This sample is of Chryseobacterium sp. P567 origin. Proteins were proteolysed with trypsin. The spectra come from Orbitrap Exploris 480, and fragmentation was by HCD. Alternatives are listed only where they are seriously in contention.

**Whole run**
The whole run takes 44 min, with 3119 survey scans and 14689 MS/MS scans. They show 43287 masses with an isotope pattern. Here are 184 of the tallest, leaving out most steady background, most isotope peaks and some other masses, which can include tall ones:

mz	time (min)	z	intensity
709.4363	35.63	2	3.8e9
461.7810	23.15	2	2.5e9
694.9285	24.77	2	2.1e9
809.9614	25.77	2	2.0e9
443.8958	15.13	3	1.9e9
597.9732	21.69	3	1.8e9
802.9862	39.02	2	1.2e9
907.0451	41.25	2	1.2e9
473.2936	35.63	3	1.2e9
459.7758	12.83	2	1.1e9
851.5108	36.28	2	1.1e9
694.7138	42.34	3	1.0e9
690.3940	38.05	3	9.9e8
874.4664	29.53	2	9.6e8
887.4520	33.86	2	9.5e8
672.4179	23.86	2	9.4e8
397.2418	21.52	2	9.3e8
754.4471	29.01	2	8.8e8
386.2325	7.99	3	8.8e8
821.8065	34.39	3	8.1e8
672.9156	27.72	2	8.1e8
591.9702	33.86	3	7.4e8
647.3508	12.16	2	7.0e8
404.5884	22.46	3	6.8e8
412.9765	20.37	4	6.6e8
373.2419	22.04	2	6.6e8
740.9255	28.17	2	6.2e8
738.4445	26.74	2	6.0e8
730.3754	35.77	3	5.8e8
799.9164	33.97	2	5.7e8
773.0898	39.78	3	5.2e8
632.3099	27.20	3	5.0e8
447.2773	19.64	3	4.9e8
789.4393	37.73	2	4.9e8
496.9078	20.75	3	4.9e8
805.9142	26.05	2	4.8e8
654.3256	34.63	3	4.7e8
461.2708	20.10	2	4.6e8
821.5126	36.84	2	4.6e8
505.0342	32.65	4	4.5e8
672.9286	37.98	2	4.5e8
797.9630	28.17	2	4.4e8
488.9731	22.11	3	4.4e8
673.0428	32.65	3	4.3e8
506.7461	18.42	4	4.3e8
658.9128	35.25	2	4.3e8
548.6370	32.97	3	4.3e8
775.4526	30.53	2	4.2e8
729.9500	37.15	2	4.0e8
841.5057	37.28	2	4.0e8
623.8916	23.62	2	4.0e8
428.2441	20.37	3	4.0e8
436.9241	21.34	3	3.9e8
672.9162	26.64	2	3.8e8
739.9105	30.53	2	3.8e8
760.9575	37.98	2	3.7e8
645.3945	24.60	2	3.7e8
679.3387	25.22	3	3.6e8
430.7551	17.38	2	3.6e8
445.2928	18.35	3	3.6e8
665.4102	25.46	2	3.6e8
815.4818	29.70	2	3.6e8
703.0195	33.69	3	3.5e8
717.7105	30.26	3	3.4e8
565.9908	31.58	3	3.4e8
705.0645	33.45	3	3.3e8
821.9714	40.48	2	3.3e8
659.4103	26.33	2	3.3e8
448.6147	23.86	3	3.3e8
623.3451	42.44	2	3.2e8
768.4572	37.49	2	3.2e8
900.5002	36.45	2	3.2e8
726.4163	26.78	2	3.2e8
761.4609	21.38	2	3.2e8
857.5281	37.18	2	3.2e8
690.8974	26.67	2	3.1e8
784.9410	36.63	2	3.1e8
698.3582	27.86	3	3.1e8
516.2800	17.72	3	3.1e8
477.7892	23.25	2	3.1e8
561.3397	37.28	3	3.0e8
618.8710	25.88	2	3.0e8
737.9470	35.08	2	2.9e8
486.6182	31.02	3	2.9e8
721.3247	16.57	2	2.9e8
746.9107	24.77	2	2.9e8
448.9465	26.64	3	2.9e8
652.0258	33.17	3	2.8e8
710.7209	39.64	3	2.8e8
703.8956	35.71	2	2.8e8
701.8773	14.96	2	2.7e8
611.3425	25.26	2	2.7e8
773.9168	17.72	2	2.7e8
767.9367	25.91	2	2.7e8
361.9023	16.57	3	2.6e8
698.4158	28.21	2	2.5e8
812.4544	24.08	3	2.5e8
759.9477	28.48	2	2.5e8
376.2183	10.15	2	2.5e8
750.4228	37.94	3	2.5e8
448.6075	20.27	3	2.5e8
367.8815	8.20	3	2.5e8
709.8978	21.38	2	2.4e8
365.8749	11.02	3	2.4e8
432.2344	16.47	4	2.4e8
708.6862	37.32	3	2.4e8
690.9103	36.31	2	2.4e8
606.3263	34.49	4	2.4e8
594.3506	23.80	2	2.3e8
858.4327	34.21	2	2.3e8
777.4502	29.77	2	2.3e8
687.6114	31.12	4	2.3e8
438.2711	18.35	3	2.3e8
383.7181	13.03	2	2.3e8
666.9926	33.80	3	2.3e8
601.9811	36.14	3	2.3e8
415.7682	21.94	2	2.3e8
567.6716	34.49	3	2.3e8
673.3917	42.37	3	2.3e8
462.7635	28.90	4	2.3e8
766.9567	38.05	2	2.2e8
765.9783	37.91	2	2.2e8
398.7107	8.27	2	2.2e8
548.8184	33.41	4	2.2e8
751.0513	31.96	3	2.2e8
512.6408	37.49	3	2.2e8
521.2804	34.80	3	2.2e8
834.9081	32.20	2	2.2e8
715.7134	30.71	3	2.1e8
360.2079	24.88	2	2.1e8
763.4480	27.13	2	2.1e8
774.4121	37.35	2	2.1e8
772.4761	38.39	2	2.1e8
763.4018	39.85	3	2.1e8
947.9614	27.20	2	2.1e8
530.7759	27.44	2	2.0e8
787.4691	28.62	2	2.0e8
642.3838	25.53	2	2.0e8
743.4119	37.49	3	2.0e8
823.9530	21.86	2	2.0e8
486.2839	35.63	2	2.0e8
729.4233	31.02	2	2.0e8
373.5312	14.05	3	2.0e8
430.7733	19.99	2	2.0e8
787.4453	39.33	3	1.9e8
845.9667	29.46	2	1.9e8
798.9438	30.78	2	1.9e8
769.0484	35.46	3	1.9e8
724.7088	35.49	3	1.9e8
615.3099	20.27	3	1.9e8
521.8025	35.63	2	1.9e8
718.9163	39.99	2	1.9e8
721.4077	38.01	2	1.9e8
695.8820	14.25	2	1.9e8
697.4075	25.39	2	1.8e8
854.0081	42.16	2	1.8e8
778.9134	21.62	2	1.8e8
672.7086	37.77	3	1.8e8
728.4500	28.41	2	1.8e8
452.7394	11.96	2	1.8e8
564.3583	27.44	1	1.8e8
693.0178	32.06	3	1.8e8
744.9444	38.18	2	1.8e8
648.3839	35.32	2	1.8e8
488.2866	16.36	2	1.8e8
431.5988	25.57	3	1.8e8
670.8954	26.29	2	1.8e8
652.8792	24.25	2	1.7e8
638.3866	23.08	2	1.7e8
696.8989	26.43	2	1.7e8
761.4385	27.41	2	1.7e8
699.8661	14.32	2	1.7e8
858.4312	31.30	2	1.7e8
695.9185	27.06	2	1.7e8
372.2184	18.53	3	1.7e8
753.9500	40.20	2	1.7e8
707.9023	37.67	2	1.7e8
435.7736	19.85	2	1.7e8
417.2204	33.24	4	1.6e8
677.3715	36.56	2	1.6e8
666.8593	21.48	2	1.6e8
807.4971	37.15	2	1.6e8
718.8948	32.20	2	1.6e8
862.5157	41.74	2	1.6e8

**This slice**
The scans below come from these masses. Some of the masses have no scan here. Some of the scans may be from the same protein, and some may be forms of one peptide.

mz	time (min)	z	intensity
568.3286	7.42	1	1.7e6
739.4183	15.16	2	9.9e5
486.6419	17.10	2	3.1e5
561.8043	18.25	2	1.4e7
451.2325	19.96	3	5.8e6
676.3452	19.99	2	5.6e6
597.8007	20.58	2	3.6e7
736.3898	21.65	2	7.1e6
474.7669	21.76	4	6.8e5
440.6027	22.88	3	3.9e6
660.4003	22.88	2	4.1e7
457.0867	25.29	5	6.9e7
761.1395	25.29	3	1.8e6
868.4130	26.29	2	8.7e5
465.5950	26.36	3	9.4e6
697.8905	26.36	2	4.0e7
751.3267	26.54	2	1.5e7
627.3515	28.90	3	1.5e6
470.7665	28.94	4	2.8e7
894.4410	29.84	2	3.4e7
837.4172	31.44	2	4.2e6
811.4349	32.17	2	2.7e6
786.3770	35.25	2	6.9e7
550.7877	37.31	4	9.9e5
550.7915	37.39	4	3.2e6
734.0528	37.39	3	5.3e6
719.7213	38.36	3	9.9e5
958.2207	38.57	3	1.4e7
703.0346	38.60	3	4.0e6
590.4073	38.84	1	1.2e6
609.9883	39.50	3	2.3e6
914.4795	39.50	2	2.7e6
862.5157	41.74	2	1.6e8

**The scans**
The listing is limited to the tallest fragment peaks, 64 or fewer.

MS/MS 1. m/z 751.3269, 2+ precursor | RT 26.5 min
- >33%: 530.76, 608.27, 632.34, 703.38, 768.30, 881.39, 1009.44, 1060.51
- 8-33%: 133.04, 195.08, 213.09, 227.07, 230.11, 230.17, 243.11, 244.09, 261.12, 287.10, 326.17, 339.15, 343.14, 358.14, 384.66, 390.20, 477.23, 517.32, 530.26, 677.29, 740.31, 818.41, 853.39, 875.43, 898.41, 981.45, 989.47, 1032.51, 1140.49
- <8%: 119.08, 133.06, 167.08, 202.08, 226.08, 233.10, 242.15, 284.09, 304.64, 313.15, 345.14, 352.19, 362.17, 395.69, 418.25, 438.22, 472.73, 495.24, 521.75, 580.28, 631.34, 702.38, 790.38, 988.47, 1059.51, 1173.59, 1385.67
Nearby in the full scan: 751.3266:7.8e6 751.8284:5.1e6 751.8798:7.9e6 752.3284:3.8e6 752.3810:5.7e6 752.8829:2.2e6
Candidate: [TMT6plex]-C[Carbamidomethyl]SMC[Carbamidomethyl]IQMTQN (confidence 0.99)
Protein: 4Fe-4S dicluster domain-containing protein (EU348_18225, A0A411DRM4, Chryseobacterium indologenes)
Assignments: 133.04 (immonium C(cam)), 133.06 (y1), 230.17 (whole tag), 243.11 (y2-H2O), 244.09 (y2-NH3), 261.12 (y2), 345.14 (y3-NH3), 362.17 (y3), 390.20 (b1), 477.23 (b2), 580.28 (a3), 608.27 (b3), 740.31 (a4), 768.30 (b4), 853.39 (a5), 881.39 (b5), 981.45 (a6), 1009.44 (b6), 1140.49 (b7)

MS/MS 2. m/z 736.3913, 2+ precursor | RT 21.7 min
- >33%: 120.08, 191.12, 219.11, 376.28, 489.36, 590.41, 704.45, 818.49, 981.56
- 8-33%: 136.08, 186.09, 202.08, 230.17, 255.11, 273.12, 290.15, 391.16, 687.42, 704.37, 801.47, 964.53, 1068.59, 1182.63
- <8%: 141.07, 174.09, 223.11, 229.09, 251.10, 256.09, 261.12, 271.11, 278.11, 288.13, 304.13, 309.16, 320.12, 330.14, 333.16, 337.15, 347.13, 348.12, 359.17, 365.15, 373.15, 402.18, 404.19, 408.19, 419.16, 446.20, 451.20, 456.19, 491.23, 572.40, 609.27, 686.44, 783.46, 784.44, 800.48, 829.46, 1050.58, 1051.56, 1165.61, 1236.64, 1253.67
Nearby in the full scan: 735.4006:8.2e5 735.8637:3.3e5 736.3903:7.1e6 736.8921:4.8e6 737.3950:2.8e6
Candidate: AFANSYNNTLK[TMT6plex] (confidence 0.99)
Protein: Enoyl-CoA hydratase (EU348_20050, A0A411DSP0, Chryseobacterium indologenes)
Assignments: 120.08 (immonium F), 136.08 (immonium Y), 186.09 (internal AN), 191.12 (a2), 219.11 (b2), 223.11 (internal SY-CO), 229.09 (internal NN), 230.17 (whole tag), 251.10 (internal SY), 255.11 (internal ANS-H2O), 273.12 (internal ANS), 278.11 (internal YN), 290.15 (b3), 330.14 (internal NNT), 333.16 (internal FAN), 347.13 (internal NSY-H2O), 365.15 (internal NSY), 376.28 (y1), 404.19 (b4), 489.36 (y2), 491.23 (b5), 572.40 (y3-H2O), 590.41 (y3), 686.44 (y4-H2O), 687.42 (y4-NH3), 704.45 (y4), 800.48 (y5-H2O), 801.47 (y5-NH3), 818.49 (y5), 964.53 (y6-NH3), 981.56 (y6), 1050.58 (y7-H2O), 1051.56 (y7-NH3), 1068.59 (y7), 1165.61 (y8-NH3), 1182.63 (y8), 1236.64 (y9-NH3), 1253.67 (y9)

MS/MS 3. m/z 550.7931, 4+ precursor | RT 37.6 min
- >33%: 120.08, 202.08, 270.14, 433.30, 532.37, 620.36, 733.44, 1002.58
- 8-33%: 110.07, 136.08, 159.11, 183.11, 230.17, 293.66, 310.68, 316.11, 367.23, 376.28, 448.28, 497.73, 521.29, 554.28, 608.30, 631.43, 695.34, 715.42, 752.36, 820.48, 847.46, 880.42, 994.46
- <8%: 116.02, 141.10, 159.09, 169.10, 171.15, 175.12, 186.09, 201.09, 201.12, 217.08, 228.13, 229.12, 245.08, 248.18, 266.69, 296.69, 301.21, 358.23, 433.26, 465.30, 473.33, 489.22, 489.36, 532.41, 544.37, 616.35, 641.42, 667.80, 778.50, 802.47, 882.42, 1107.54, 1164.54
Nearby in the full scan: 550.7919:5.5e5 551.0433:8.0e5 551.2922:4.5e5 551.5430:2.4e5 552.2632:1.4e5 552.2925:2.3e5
Candidate: [TMT6plex]-AFC[Carbamidomethyl]SGQNLDEAFVVGK[TMT6plex] (confidence 0.99)
Protein: Enoyl-CoA hydratase (EU348_20050, A0A411DSP0, Chryseobacterium indologenes)
Assignments: 120.08 (immonium F), 230.17 (whole tag), 266.69 (y3^2), 301.21 (b1), 316.11 (internal DEA), 376.28 (y1), 433.30 (y2), 448.28 (b2), 532.37 (y3), 608.30 (b3), 631.43 (y4), 695.34 (b4), 752.36 (b5), 778.50 (y5), 880.42 (b6), 994.46 (b7), 1107.54 (b8)

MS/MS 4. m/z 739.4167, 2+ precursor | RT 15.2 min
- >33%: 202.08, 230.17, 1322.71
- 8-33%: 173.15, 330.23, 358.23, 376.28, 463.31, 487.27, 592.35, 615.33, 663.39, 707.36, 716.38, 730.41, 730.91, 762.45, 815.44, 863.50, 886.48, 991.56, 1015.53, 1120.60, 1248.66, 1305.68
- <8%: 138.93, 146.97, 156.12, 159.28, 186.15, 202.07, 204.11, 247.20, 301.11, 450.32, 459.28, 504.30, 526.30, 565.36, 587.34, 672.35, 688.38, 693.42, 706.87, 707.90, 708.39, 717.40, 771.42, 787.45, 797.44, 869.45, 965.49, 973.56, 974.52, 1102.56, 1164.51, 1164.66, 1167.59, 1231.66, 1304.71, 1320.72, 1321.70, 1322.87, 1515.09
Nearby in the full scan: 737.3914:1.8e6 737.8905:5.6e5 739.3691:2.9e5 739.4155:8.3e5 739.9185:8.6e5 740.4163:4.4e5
Candidate: [TMT6plex]-QEQTVAESK[TMT6plex] (confidence 0.99)
Protein: YceI family protein (EU348_01150, A0A411DHL6, Chryseobacterium indologenes)
Assignments: 230.17 (whole tag), 330.23 (a1), 358.23 (b1), 376.28 (y1), 459.28 (a2), 463.31 (y2), 487.27 (b2), 587.34 (a3), 592.35 (y3), 615.33 (b3), 663.39 (y4), 688.38 (a4), 716.38 (b4), 730.41 (p-H2O^2), 730.91 (p-NH3^2), 762.45 (y5), 787.45 (a5), 797.44 (b5-H2O), 815.44 (b5), 863.50 (y6), 869.45 (b6-NH3), 886.48 (b6), 973.56 (y7-H2O), 991.56 (y7), 1015.53 (b7), 1102.56 (b8), 1120.60 (y8)

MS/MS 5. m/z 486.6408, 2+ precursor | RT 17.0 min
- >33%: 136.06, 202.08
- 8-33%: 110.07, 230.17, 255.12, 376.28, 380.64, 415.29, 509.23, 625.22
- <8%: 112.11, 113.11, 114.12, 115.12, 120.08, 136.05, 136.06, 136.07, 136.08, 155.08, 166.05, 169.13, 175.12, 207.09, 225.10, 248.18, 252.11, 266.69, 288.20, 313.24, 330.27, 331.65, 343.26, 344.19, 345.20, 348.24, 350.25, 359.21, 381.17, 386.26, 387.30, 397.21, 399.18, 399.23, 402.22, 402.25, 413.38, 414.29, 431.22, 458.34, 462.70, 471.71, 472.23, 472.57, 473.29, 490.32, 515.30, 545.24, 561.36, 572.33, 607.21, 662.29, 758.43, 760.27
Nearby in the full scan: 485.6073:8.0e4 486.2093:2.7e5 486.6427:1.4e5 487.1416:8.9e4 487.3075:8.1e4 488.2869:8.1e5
Candidate: no confident match

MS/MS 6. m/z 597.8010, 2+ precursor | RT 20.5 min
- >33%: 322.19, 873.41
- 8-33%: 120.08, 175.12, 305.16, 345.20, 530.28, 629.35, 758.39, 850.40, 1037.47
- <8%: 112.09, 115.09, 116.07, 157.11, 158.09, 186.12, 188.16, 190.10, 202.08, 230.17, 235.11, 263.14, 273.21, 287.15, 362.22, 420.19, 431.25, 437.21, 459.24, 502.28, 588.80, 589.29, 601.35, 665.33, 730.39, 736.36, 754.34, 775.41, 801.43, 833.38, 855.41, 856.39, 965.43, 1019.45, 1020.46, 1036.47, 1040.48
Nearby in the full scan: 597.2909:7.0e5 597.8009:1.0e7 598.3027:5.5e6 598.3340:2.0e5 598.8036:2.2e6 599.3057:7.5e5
Candidate: [TMT6plex]-DNAVEDFR (confidence 0.99)
Protein: Nucleoside diphosphate kinase (ndk, A0A0N0IW66, Chryseobacterium indologenes)
Assignments: 112.09 (immonium R-NH3), 120.08 (immonium F), 157.11 (y1-H2O), 158.09 (y1-NH3), 175.12 (y1), 230.17 (whole tag), 305.16 (y2-NH3), 322.19 (y2), 345.20 (b1), 420.19 (y3-NH3), 431.25 (a2), 437.21 (y3), 459.24 (b2), 502.28 (a3), 530.28 (b3), 588.80 (p-H2O^2), 589.29 (p-NH3^2), 601.35 (a4), 629.35 (b4), 665.33 (y5), 730.39 (a5), 736.36 (y6), 758.39 (b5), 833.38 (y7-NH3), 850.40 (y7), 855.41 (b6-H2O), 856.39 (b6-NH3), 873.41 (b6)

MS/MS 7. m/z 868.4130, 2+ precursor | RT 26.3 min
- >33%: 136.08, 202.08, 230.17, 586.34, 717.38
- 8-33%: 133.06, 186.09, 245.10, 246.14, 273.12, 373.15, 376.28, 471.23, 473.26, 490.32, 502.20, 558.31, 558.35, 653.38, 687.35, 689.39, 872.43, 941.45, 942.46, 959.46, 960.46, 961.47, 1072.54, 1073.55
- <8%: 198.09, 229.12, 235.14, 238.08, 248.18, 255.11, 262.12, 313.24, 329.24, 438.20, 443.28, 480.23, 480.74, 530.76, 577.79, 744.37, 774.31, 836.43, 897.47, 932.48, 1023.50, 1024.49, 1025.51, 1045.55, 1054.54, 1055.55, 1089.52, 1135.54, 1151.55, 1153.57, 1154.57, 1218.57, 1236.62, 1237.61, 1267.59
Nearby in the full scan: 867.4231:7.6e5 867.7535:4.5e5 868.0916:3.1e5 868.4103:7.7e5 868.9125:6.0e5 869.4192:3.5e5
Candidate: [TMT6plex]-ENIMPM[Oxidation]QESGQLN (confidence 0.98)
Protein: MBL fold metallo-hydrolase (EU348_02130, A0A411DI21, Chryseobacterium indologenes)
Assignments: 133.06 (y1), 229.12 (y2-NH3), 230.17 (whole tag), 246.14 (y2), 255.11 (internal SGQ-H2O), 273.12 (internal SGQ), 373.15 (internal PM[Oxidation]Q), 473.26 (b2), 502.20 (internal PM[Oxidation]QE), 586.34 (b3), 689.39 (a4), 717.38 (b4), 897.47 (b6-CH4SO), 961.47 (b6), 1089.52 (b7), 1154.57 (b8-CH4SO), 1218.57 (b8)

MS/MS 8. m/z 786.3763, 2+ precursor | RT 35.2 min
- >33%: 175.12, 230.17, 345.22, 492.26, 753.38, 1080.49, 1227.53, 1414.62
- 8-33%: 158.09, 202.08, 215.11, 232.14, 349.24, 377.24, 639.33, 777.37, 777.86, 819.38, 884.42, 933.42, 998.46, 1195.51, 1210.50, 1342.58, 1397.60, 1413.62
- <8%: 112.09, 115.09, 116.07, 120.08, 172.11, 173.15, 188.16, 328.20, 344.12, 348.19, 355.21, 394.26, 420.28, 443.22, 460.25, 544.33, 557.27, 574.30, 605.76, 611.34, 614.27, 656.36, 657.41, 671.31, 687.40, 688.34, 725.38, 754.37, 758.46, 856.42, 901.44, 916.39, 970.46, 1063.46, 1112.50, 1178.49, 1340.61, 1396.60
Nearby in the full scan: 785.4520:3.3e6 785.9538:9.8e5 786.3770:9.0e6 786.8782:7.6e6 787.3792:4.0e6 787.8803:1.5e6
Candidate: [TMT6plex]-FDFNMNNDLGR (confidence 0.99)
Protein: 4Fe-4S dicluster domain-containing protein (EU348_18225, A0A411DRM4, Chryseobacterium indologenes)
Assignments: 112.09 (immonium R-NH3), 120.08 (immonium F), 158.09 (y1-NH3), 175.12 (y1), 215.11 (y2-NH3), 230.17 (whole tag), 232.14 (y2), 328.20 (y3-NH3), 344.12 (internal NND), 345.22 (y3), 349.24 (a1), 377.24 (b1), 443.22 (y4-NH3), 460.25 (y4), 492.26 (b2), 557.27 (y5-NH3), 574.30 (y5), 611.34 (a3), 639.33 (b3), 671.31 (y6-NH3), 688.34 (y6), 725.38 (a4), 753.38 (b4), 777.37 (p-H2O^2), 777.86 (p-NH3^2), 819.38 (y7), 856.42 (a5), 884.42 (b5), 916.39 (y8-NH3), 933.42 (y8), 970.46 (a6), 998.46 (b6), 1063.46 (y9-NH3), 1080.49 (y9), 1112.50 (b7), 1178.49 (y10-NH3), 1195.51 (y10), 1210.50 (b8-NH3), 1227.53 (b8), 1340.61 (b9)

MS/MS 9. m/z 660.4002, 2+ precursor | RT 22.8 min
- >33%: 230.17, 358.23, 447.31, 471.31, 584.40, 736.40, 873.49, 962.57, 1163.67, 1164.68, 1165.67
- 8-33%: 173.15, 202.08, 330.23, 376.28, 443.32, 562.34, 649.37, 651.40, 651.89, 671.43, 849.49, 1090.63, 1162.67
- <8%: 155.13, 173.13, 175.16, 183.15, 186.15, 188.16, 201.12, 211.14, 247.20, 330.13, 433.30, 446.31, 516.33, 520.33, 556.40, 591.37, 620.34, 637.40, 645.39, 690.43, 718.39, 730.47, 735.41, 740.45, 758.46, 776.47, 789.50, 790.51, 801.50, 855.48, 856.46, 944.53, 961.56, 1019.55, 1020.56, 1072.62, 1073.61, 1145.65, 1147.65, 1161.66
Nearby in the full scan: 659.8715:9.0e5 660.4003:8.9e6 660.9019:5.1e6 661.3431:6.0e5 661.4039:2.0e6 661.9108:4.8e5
Candidate: [TMT6plex]-QLISSN[Deamidated]AK[TMT6plex] (confidence 0.99)
Protein: OmpA-like domain-containing protein (EU348_01860, A0A411DI26, Chryseobacterium indologenes)
Assignments: 173.13 (internal IS-CO), 201.12 (internal IS), 230.17 (whole tag), 330.23 (a1), 358.23 (b1), 376.28 (y1), 443.32 (a2), 447.31 (y2), 471.31 (b2), 556.40 (a3), 562.34 (y3), 584.40 (b3), 649.37 (y4), 651.40 (p-H2O^2), 651.89 (p-NH3^2), 671.43 (b4), 718.39 (y5-H2O), 730.47 (a5), 736.40 (y5), 740.45 (b5-H2O), 758.46 (b5), 849.49 (y6), 855.48 (b6-H2O), 856.46 (b6-NH3), 873.49 (b6), 944.53 (b7), 962.57 (y7)

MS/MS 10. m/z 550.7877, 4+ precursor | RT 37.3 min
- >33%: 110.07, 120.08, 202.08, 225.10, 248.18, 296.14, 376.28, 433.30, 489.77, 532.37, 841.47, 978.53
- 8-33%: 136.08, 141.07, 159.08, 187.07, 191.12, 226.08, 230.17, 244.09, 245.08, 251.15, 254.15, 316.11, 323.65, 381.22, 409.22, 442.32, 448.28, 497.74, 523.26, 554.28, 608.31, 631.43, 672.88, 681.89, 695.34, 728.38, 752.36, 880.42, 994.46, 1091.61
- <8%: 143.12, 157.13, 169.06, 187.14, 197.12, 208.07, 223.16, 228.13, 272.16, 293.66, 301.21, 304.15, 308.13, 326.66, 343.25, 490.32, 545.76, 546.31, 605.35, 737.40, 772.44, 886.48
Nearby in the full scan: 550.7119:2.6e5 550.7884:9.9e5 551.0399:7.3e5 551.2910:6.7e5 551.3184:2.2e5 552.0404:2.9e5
Same precursor as scan 3 and at about the same time. The peaks in common include that scan's b4, b5, b6, b7, y1, y2, y3 and y4.
Candidate: [TMT6plex]-AFC[Carbamidomethyl]SGQNLDEAFVVGK[TMT6plex] (confidence 0.90)
Protein: Enoyl-CoA hydratase (EU348_20050, A0A411DSP0, Chryseobacterium indologenes)
Assignments: 120.08 (immonium F), 230.17 (whole tag), 301.21 (b1), 316.11 (internal DEA), 376.28 (y1), 433.30 (y2), 448.28 (b2), 532.37 (y3), 608.31 (b3), 631.43 (y4), 695.34 (b4), 752.36 (b5), 880.42 (b6), 994.46 (b7)

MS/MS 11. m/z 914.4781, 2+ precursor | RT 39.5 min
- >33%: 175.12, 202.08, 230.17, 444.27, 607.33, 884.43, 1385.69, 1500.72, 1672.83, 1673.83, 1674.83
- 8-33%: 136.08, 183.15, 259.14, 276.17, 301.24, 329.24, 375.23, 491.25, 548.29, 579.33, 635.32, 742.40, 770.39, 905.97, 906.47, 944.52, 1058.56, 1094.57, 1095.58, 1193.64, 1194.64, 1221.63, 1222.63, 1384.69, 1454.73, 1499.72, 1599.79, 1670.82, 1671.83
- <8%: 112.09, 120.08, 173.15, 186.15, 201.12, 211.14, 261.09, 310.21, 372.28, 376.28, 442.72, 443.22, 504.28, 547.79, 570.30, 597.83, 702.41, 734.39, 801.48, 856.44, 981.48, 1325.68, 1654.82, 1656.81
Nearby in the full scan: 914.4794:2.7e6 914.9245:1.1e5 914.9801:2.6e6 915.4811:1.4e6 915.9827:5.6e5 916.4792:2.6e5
Candidate: [TMT6plex]-VDYYNPLVMEVTR (confidence 0.99)
Protein: Enoyl-CoA hydratase (EU348_20050, A0A411DSP0, Chryseobacterium indologenes)
Assignments: 112.09 (immonium R-NH3), 136.08 (immonium Y), 175.12 (y1), 183.15 (internal PL-CO), 201.12 (internal VT), 211.14 (internal PL), 230.17 (whole tag), 259.14 (y2-NH3), 261.09 (internal ME), 276.17 (y2), 301.24 (a1), 310.21 (internal PLV), 329.24 (b1), 375.23 (y3), 444.27 (b2), 504.28 (y4), 570.30 (internal PLVME), 579.33 (a3), 607.33 (b3), 635.32 (y5), 734.39 (y6), 742.40 (a4), 770.39 (b4), 856.44 (a5), 884.43 (b5), 905.97 (p-NH3^2), 906.47 (p-NH3^2 13C), 944.52 (y8), 981.48 (b6), 1058.56 (y9), 1094.57 (b7), 1095.58 (b7 13C), 1193.64 (b8), 1221.63 (y10), 1222.63 (y10 13C), 1384.69 (y11), 1499.72 (y12)

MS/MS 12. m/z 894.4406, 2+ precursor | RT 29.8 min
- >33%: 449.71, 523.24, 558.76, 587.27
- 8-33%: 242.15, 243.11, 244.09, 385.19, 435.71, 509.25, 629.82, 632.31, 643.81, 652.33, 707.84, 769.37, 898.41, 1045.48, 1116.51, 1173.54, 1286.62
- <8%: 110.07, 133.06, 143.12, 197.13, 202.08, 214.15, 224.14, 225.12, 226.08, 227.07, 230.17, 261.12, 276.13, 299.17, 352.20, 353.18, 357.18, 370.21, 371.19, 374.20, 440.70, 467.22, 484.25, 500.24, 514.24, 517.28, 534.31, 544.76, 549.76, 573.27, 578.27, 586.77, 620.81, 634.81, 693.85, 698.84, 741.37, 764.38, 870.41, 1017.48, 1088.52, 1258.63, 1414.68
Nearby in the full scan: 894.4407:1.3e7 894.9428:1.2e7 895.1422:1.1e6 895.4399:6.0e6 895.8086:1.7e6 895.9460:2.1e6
Candidate: [TMT6plex]-TGEDHEFAGIQLQN (confidence 0.99)
Protein: 4Fe-4S dicluster domain-containing protein (EU348_18225, A0A411DRM4, Chryseobacterium indologenes)
Assignments: 110.07 (immonium H), 133.06 (y1), 214.15 (internal IQ-CO), 230.17 (whole tag), 242.15 (internal IQ), 243.11 (y2-H2O), 244.09 (y2-NH3), 261.12 (y2), 276.13 (internal FAG), 299.17 (internal GIQ), 357.18 (y3-NH3), 370.21 (internal QLQ), 374.20 (y3), 484.25 (y4-H2O), 514.24 (b7-H2O^2), 517.28 (b3), 523.24 (b7^2), 549.76 (b8-H2O^2), 558.76 (b8^2), 578.27 (b9-H2O^2), 587.27 (b9^2), 632.31 (b4), 634.81 (b10-H2O^2), 643.81 (b10^2), 698.84 (b11-H2O^2), 707.84 (b11^2), 741.37 (a5), 764.38 (b12^2), 769.37 (b5), 870.41 (a6), 898.41 (b6), 1017.48 (a7), 1045.48 (b7), 1088.52 (a8), 1116.51 (b8), 1173.54 (b9), 1258.63 (a10), 1286.62 (b10), 1414.68 (b11)

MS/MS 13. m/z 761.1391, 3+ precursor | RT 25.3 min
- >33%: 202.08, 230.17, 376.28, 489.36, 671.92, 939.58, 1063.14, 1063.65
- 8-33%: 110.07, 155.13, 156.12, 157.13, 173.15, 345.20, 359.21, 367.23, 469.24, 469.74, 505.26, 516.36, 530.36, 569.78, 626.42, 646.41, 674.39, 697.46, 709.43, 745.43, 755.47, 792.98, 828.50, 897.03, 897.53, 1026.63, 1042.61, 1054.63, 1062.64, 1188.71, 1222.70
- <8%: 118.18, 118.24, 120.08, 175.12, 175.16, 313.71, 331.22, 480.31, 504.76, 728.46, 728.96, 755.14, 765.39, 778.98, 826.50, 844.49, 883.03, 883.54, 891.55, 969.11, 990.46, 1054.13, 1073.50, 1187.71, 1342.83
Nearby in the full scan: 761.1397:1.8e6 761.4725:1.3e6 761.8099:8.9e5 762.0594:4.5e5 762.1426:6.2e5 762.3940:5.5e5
Candidate: [TMT6plex]-DK[TMT6plex]K[TMT6plex]PADLEAHLK[TMT6plex] (confidence 0.99)
Protein: YceI family protein (EU348_01150, A0A411DHL6, Chryseobacterium indologenes)
Assignments: 110.07 (immonium H), 230.17 (whole tag), 313.71 (y3^2), 345.20 (b1), 376.28 (y1), 489.36 (y2), 530.36 (b3^2), 626.42 (y3), 646.41 (y11^3), 671.92 (b6^2), 697.46 (y4), 728.46 (b7^2), 728.96 (b7^2 13C), 755.14 (p-H2O^3), 755.47 (p-NH3^3), 792.98 (b8^2), 826.50 (y5), 828.50 (b9^2), 897.03 (b10^2), 897.53 (b10^2 13C), 939.58 (y6), 969.11 (y11^2), 1222.70 (y9), 1342.83 (b6)

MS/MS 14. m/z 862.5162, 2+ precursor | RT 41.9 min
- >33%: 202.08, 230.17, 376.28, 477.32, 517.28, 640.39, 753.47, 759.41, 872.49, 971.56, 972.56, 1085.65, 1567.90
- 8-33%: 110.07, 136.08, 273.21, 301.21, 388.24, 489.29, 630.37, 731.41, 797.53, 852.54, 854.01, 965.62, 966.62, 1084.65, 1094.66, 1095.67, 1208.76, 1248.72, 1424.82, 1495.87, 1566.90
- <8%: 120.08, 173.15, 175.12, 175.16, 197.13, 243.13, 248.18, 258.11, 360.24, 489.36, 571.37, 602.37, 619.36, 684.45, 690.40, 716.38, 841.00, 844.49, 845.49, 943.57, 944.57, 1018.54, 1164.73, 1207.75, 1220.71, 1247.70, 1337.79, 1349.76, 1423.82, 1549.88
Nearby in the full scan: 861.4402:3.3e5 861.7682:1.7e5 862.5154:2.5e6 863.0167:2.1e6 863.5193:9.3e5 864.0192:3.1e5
Candidate: [TMT6plex]-ASELELVLYTK[TMT6plex] (confidence 0.99)
Protein: 4Fe-4S dicluster domain-containing protein (EU348_18225, A0A411DRM4, Chryseobacterium indologenes)
Assignments: 136.08 (immonium Y), 230.17 (whole tag), 243.13 (internal EL), 273.21 (a1), 301.21 (b1), 360.24 (a2), 376.28 (y1), 388.24 (b2), 477.32 (y2), 489.29 (a3), 517.28 (b3), 602.37 (a4), 630.37 (b4), 640.39 (y3), 731.41 (a5), 753.47 (y4), 759.41 (b5), 844.49 (a6), 852.54 (y5), 872.49 (b6), 943.57 (a7), 944.57 (a7 13C), 965.62 (y6), 971.56 (b7), 972.56 (b7 13C), 1084.65 (b8), 1094.66 (y7), 1207.75 (y8), 1247.70 (b9), 1423.82 (y10)

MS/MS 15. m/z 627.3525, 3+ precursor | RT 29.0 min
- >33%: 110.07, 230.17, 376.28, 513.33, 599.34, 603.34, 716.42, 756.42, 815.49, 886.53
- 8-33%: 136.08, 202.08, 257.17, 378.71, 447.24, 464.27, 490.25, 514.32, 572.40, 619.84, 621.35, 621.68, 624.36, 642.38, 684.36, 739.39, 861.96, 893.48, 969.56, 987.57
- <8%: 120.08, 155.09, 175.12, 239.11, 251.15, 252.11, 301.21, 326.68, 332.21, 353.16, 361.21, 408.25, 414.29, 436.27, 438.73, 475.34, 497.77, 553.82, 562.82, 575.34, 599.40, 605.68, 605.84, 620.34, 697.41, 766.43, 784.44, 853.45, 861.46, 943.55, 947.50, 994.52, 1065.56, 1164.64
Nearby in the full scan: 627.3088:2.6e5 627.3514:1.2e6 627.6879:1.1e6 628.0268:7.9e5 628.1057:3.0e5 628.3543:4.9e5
Candidate: [TMT6plex]-MELLVATHNEHK[TMT6plex] (confidence 0.99)
Protein: dITP/XTP pyrophosphatase (rdgB, A0A411DTY2, Chryseobacterium indologenes)
Assignments: 110.07 (immonium H), 230.17 (whole tag), 239.11 (internal TH), 252.11 (internal HN), 257.17 (y2^2), 353.16 (internal THN), 361.21 (b1), 376.28 (y1), 378.71 (y4^2), 438.73 (y5-NH3^2), 447.24 (y5^2), 464.27 (y10^3), 490.25 (b2), 497.77 (y6^2), 513.33 (y2), 553.82 (b8-H2O^2), 562.82 (b8^2), 575.34 (a3), 603.34 (b3), 619.84 (b9^2), 621.35 (p-H2O^3), 621.68 (p-NH3^3), 624.36 (y3-H2O), 642.38 (y3), 684.36 (b10^2), 716.42 (b4), 739.39 (y4-NH3), 756.42 (y4), 815.49 (b5), 886.53 (b6), 893.48 (y5), 969.56 (b7-H2O), 987.57 (b7), 994.52 (y6), 1065.56 (y7), 1164.64 (y8)

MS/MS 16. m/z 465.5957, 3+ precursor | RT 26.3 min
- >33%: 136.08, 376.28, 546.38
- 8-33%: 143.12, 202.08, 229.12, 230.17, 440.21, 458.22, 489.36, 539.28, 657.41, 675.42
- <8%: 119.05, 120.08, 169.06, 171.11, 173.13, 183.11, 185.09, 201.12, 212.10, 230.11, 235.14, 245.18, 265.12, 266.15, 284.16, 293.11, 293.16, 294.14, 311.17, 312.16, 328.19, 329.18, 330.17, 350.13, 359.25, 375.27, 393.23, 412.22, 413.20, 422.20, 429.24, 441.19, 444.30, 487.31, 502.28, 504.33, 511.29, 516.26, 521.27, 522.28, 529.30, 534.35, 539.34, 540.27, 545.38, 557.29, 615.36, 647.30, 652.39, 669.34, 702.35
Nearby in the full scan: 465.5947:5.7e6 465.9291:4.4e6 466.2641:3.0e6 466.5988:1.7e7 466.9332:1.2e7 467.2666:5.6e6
Candidate: QTVEVYEGLK[TMT6plex] (confidence 0.99)
Protein: 4Fe-4S dicluster domain-containing protein (EU348_18225, A0A411DRM4, Chryseobacterium indologenes)
Assignments: 136.08 (immonium Y), 143.12 (internal GL-CO), 171.11 (internal GL), 173.13 (internal TV-CO), 183.11 (internal TV-H2O), 201.12 (internal TV), 212.10 (b2-H2O), 229.12 (internal VE), 230.11 (b2), 230.17 (whole tag), 245.18 (y2^2), 265.12 (internal YE-CO), 293.11 (internal YE), 311.17 (b3-H2O), 312.16 (b3-NH3), 328.19 (internal VEV), 329.18 (b3), 330.17 (internal TVE), 350.13 (internal YEG), 359.25 (y1-NH3), 376.28 (y1), 429.24 (internal TVEV), 440.21 (b4-H2O), 441.19 (b4-NH3), 458.22 (b4), 489.36 (y2), 529.30 (a5), 539.28 (b5-H2O), 546.38 (y3), 557.29 (b5), 657.41 (y4-H2O), 675.42 (y4), 702.35 (b6-H2O)

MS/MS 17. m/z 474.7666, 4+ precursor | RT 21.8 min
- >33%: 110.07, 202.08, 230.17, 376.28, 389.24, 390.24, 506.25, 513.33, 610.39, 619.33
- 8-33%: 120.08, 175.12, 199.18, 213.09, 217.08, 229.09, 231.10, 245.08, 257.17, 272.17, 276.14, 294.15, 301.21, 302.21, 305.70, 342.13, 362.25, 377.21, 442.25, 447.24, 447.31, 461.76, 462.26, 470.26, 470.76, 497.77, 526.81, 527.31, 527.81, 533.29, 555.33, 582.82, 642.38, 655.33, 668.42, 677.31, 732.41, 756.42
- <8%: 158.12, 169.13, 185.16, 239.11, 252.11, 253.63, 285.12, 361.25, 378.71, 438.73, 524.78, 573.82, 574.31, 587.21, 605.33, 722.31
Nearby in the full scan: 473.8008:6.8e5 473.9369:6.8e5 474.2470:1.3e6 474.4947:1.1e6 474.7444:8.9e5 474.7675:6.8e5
Relative to scan 15, the neutral mass is about 16.00 Da heavier. Shared peaks include that scan's y1, y2, y2^2, y3, y4, y4^2, y5^2 and y6^2. Shifted by that mass: that scan's b1 to 377.21, b2 to 506.25, b3 to 619.33, b4 to 732.41.
Candidate: [TMT6plex]-M[Oxidation]ELLVATHNEHK[TMT6plex] (confidence 0.99)
Protein: dITP/XTP pyrophosphatase (rdgB, A0A411DTY2, Chryseobacterium indologenes)
Assignments: 110.07 (immonium H), 230.17 (whole tag), 257.17 (y2^2), 376.28 (y1), 377.21 (b1), 378.71 (y4^2), 438.73 (y5-NH3^2), 442.25 (b2-CH4SO), 447.24 (y5^2), 470.26 (p-H2O^4), 497.77 (y6^2), 506.25 (b2), 513.33 (y2), 533.29 (y7^2), 555.33 (b3-CH4SO), 573.82 (y8-H2O^2), 574.31 (y8-NH3^2), 582.82 (y8^2), 619.33 (b3), 642.38 (y3), 668.42 (b4-CH4SO), 732.41 (b4), 756.42 (y4)

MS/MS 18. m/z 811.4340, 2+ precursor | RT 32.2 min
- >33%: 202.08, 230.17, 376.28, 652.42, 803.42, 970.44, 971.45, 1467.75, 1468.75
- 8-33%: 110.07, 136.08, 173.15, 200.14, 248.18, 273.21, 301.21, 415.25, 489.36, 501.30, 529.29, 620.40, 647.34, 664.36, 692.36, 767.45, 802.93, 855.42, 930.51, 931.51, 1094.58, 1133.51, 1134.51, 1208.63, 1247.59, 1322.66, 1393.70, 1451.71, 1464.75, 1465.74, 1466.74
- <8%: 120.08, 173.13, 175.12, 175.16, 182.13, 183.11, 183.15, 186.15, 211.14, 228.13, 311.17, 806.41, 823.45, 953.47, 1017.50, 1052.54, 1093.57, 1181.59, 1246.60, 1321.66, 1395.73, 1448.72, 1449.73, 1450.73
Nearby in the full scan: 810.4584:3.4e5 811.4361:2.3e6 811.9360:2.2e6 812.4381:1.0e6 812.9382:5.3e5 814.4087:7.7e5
Candidate: [TMT6plex]-ANNYYDYLK[TMT6plex] (confidence 0.99)
Protein: 4Fe-4S dicluster domain-containing protein (EU348_18225, A0A411DRM4, Chryseobacterium indologenes)
Assignments: 136.08 (immonium Y), 230.17 (whole tag), 273.21 (a1), 301.21 (b1), 376.28 (y1), 415.25 (b2), 489.36 (y2), 501.30 (a3), 529.29 (b3), 652.42 (y3), 664.36 (a4), 692.36 (b4), 767.45 (y4), 802.93 (p-NH3^2), 855.42 (b5), 930.51 (y5), 931.51 (y5 13C), 970.44 (b6), 1093.57 (y6), 1133.51 (b7), 1246.60 (b8), 1321.66 (y8)

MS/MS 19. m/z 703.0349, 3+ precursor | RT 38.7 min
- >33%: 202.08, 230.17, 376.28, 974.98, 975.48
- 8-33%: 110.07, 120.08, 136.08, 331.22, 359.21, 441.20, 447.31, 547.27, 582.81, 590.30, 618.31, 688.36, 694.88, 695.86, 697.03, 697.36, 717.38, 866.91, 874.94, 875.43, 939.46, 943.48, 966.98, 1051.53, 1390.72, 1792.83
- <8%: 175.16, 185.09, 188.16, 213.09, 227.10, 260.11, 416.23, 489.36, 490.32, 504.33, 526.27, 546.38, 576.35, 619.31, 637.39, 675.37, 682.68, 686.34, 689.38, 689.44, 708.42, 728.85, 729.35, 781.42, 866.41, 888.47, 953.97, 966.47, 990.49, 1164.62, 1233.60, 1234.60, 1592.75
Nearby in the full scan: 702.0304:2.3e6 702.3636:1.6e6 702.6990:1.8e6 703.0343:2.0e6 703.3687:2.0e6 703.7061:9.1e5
Candidate: unassigned

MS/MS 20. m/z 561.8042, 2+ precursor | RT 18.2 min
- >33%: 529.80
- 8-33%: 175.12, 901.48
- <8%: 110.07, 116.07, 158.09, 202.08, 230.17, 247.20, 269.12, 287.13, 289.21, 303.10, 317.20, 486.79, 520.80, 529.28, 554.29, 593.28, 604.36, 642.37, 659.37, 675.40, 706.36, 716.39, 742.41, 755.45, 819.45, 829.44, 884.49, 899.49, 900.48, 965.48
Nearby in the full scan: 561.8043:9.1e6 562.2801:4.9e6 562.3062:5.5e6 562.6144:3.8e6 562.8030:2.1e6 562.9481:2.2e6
Candidate: [TMT6plex]-SM[Oxidation]EILER (confidence 0.90)
Protein: Enoyl-CoA hydratase (EU348_20050, A0A411DSP0, Chryseobacterium indologenes)
Assignments: 158.09 (y1-NH3), 175.12 (y1), 230.17 (whole tag), 287.13 (y2-NH3), 289.21 (a1), 317.20 (b1), 529.28 (b3-CH4SO), 529.80 (p-CH4SO^2), 593.28 (b3), 642.37 (b4-CH4SO), 659.37 (y5), 706.36 (b4), 742.41 (y6-CH4SO), 755.45 (b5-CH4SO), 819.45 (b5), 884.49 (b6-CH4SO)

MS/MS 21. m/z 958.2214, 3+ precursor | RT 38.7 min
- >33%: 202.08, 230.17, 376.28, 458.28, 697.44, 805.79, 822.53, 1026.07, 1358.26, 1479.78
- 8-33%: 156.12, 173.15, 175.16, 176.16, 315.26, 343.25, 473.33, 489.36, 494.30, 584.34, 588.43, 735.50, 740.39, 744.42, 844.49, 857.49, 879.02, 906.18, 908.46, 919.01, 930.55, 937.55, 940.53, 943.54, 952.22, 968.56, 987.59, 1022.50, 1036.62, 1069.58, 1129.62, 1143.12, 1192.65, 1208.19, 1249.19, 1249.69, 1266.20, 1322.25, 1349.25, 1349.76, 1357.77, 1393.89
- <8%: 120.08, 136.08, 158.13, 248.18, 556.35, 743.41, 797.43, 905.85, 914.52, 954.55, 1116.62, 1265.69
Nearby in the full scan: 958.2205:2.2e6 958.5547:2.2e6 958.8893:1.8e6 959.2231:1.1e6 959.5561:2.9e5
Candidate: [TMT6plex]-LDGK[TMT6plex]DETFDK[TMT6plex]VDSFVIK[TMT6plex] (confidence 0.99)
Protein: 4Fe-4S dicluster domain-containing protein (EU348_18225, A0A411DRM4, Chryseobacterium indologenes)
Assignments: 120.08 (immonium F), 230.17 (whole tag), 315.26 (a1), 343.25 (b1), 376.28 (y1), 458.28 (b2), 489.36 (y2), 494.30 (b5^2), 588.43 (y3), 697.44 (y8^2), 735.50 (y4), 740.39 (b9^2), 805.79 (y15^3), 822.53 (y5), 879.02 (y11^2), 919.01 (b10^2), 937.55 (y6), 943.54 (y12^2), 952.22 (p-H2O^3), 987.59 (b5), 1026.07 (b12^2), 1036.62 (y7), 1069.58 (b13^2), 1116.62 (b6), 1143.12 (b14^2), 1192.65 (b15^2), 1208.19 (y15^2), 1249.19 (b16^2), 1249.69 (b16^2 13C), 1265.69 (y16^2), 1266.20 (y16^2 13C), 1393.89 (y8), 1479.78 (b9)

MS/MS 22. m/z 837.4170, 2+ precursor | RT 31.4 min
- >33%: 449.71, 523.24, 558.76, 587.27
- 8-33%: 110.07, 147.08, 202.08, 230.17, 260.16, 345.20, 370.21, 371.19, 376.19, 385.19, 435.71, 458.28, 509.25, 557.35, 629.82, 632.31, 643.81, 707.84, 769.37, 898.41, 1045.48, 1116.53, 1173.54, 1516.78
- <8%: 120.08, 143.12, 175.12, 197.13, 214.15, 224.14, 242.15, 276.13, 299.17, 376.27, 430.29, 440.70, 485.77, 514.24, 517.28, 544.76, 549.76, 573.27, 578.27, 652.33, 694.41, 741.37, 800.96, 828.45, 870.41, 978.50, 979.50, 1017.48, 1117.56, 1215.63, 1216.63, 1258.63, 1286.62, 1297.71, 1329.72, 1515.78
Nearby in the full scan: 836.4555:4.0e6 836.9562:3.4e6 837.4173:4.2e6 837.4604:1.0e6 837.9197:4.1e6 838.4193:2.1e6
Relative to scan 12, the neutral mass is about 114.05 Da lighter. The peaks in common include scan 12's b7, b7^2, b8^2, b9, b9^2, b10, b10^2 and b11^2. Shifted by that mass: scan 12's y2 to 147.08 (y1 here), y3 to 260.16 (y2 here).
Candidate: [TMT6plex]-TGEDHEFAGIQLQ (confidence 0.98)
Protein: 4Fe-4S dicluster domain-containing protein (EU348_18225, A0A411DRM4, Chryseobacterium indologenes)
Assignments: 110.07 (immonium H), 120.08 (immonium F), 147.08 (y1), 230.17 (whole tag), 242.15 (y2-H2O), 260.16 (y2), 276.13 (internal FAG), 299.17 (internal GIQ), 370.21 (y3-H2O), 371.19 (y3-NH3), 440.70 (b6-H2O^2), 449.71 (b6^2), 514.24 (b7-H2O^2), 517.28 (b3), 523.24 (b7^2), 549.76 (b8-H2O^2), 558.76 (b8^2), 578.27 (b9-H2O^2), 587.27 (b9^2), 632.31 (b4), 643.81 (b10^2), 707.84 (b11^2), 741.37 (a5), 769.37 (b5), 870.41 (a6), 898.41 (b6), 1017.48 (a7), 1045.48 (b7), 1173.54 (b9), 1258.63 (a10), 1286.62 (b10)

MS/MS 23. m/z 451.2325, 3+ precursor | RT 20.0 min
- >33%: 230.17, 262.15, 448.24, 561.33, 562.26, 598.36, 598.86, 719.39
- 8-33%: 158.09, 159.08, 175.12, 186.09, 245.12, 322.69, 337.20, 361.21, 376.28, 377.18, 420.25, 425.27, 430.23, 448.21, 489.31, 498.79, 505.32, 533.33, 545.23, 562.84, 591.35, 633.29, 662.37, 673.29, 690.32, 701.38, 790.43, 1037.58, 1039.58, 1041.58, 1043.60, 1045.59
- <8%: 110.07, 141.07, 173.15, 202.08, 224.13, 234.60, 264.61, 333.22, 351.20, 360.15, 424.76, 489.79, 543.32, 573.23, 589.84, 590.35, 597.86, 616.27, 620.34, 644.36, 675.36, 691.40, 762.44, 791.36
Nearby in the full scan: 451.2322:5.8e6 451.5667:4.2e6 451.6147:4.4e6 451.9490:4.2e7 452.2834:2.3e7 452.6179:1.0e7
Candidate: [TMT6plex]-MSLTGANADSR (confidence 0.99)
Protein: 4Fe-4S dicluster domain-containing protein (EU348_18225, A0A411DRM4, Chryseobacterium indologenes)
Assignments: 141.07 (internal TG-H2O), 158.09 (y1-NH3), 159.08 (internal TG), 175.12 (y1), 186.09 (internal AN), 230.17 (whole tag), 245.12 (y2-NH3), 262.15 (y2), 333.22 (a1), 360.15 (y3-NH3), 361.21 (b1), 377.18 (y3), 420.25 (a2), 430.23 (b2-H2O), 448.21 (y4), 448.24 (b2), 533.33 (a3), 543.32 (b3-H2O), 545.23 (y5-NH3), 561.33 (b3), 562.26 (y5), 616.27 (y6-NH3), 633.29 (y6), 644.36 (b4-H2O), 662.37 (b4), 673.29 (y7-NH3), 690.32 (y7), 691.40 (a5), 701.38 (b5-H2O), 719.39 (b5), 762.44 (a6), 790.43 (b6), 791.36 (y8)

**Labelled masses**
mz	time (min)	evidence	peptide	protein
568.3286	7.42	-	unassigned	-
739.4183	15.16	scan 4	[TMT6plex]-QEQTVAESK[TMT6plex]	YceI family protein (A0A411DHL6)
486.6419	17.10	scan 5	unassigned	-
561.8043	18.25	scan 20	[TMT6plex]-SM[Oxidation]EILER	Enoyl-CoA hydratase (A0A411DSP0)
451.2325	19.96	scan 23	[TMT6plex]-MSLTGANADSR	4Fe-4S dicluster domain-containing protein (A0A411DRM4)
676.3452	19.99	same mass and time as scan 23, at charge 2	[TMT6plex]-MSLTGANADSR	4Fe-4S dicluster domain-containing protein (A0A411DRM4)
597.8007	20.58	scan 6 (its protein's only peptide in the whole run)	[TMT6plex]-DNAVEDFR	ndk (rests on one peptide)
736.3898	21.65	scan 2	AFANSYNNTLK[TMT6plex]	Enoyl-CoA hydratase (A0A411DSP0)
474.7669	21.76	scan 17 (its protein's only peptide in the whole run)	[TMT6plex]-M[Oxidation]ELLVATHNEHK[TMT6plex]	rdgB (rests on one peptide)
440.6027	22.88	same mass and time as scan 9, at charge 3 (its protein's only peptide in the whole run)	[TMT6plex]-QLISSN[Deamidated]AK[TMT6plex]	OmpA-like domain-containing protein (A0A411DI26) (rests on one peptide)
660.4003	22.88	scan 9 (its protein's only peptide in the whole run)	[TMT6plex]-QLISSN[Deamidated]AK[TMT6plex]	OmpA-like domain-containing protein (A0A411DI26) (rests on one peptide)
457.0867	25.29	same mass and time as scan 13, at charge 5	[TMT6plex]-DK[TMT6plex]K[TMT6plex]PADLEAHLK[TMT6plex]	YceI family protein (A0A411DHL6)
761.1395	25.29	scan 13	[TMT6plex]-DK[TMT6plex]K[TMT6plex]PADLEAHLK[TMT6plex]	YceI family protein (A0A411DHL6)
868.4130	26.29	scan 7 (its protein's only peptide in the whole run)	[TMT6plex]-ENIMPM[Oxidation]QESGQLN	MBL fold metallo-hydrolase (A0A411DI21) (rests on one peptide)
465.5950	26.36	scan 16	QTVEVYEGLK[TMT6plex]	4Fe-4S dicluster domain-containing protein (A0A411DRM4)
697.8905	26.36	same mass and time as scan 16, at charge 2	QTVEVYEGLK[TMT6plex]	4Fe-4S dicluster domain-containing protein (A0A411DRM4)
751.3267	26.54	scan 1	[TMT6plex]-C[Carbamidomethyl]SMC[Carbamidomethyl]IQMTQN	4Fe-4S dicluster domain-containing protein (A0A411DRM4)
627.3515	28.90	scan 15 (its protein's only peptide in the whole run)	[TMT6plex]-MELLVATHNEHK[TMT6plex]	rdgB (rests on one peptide)
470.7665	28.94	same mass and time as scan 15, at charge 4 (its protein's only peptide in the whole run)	[TMT6plex]-MELLVATHNEHK[TMT6plex]	rdgB (rests on one peptide)
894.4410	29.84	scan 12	[TMT6plex]-TGEDHEFAGIQLQN	4Fe-4S dicluster domain-containing protein (A0A411DRM4)
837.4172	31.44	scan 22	[TMT6plex]-TGEDHEFAGIQLQ	4Fe-4S dicluster domain-containing protein (A0A411DRM4)
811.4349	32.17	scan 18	[TMT6plex]-ANNYYDYLK[TMT6plex]	4Fe-4S dicluster domain-containing protein (A0A411DRM4)
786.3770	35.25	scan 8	[TMT6plex]-FDFNMNNDLGR	4Fe-4S dicluster domain-containing protein (A0A411DRM4)
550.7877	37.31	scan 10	[TMT6plex]-AFC[Carbamidomethyl]SGQNLDEAFVVGK[TMT6plex]	Enoyl-CoA hydratase (A0A411DSP0)
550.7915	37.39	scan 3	[TMT6plex]-AFC[Carbamidomethyl]SGQNLDEAFVVGK[TMT6plex]	Enoyl-CoA hydratase (A0A411DSP0)
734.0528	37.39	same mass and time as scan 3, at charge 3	[TMT6plex]-AFC[Carbamidomethyl]SGQNLDEAFVVGK[TMT6plex]	Enoyl-CoA hydratase (A0A411DSP0)
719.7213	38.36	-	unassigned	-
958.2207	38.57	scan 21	[TMT6plex]-LDGK[TMT6plex]DETFDK[TMT6plex]VDSFVIK[TMT6plex]	4Fe-4S dicluster domain-containing protein (A0A411DRM4)
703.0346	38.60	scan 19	unassigned	-
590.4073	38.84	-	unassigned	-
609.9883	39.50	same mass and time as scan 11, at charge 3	[TMT6plex]-VDYYNPLVMEVTR	Enoyl-CoA hydratase (A0A411DSP0)
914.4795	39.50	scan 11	[TMT6plex]-VDYYNPLVMEVTR	Enoyl-CoA hydratase (A0A411DSP0)
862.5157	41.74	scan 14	[TMT6plex]-ASELELVLYTK[TMT6plex]	4Fe-4S dicluster domain-containing protein (A0A411DRM4)

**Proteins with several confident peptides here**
- Scans 1, 8, 12, 14, 16, 18, 21, 22 and 23: 9 peptides of 4Fe-4S dicluster domain-containing protein (EU348_18225, A0A411DRM4, Chryseobacterium indologenes). These scans cover residues 153-169, 284-294, 488-496, 544-554, 676-689, 802-811, 907-917 and 935-944 of its 1020 residues.
- Scans 2, 3, 10, 11 and 20: 4 peptides of Enoyl-CoA hydratase (EU348_20050, A0A411DSP0, Chryseobacterium indologenes). These scans cover residues 61-76, 89-101, 198-204 and 219-229 of its 266 residues.
- Scans 4 and 13: 2 peptides of YceI family protein (EU348_01150, A0A411DHL6, Chryseobacterium indologenes). These scans cover residues 32-40 and 107-118 of its 225 residues.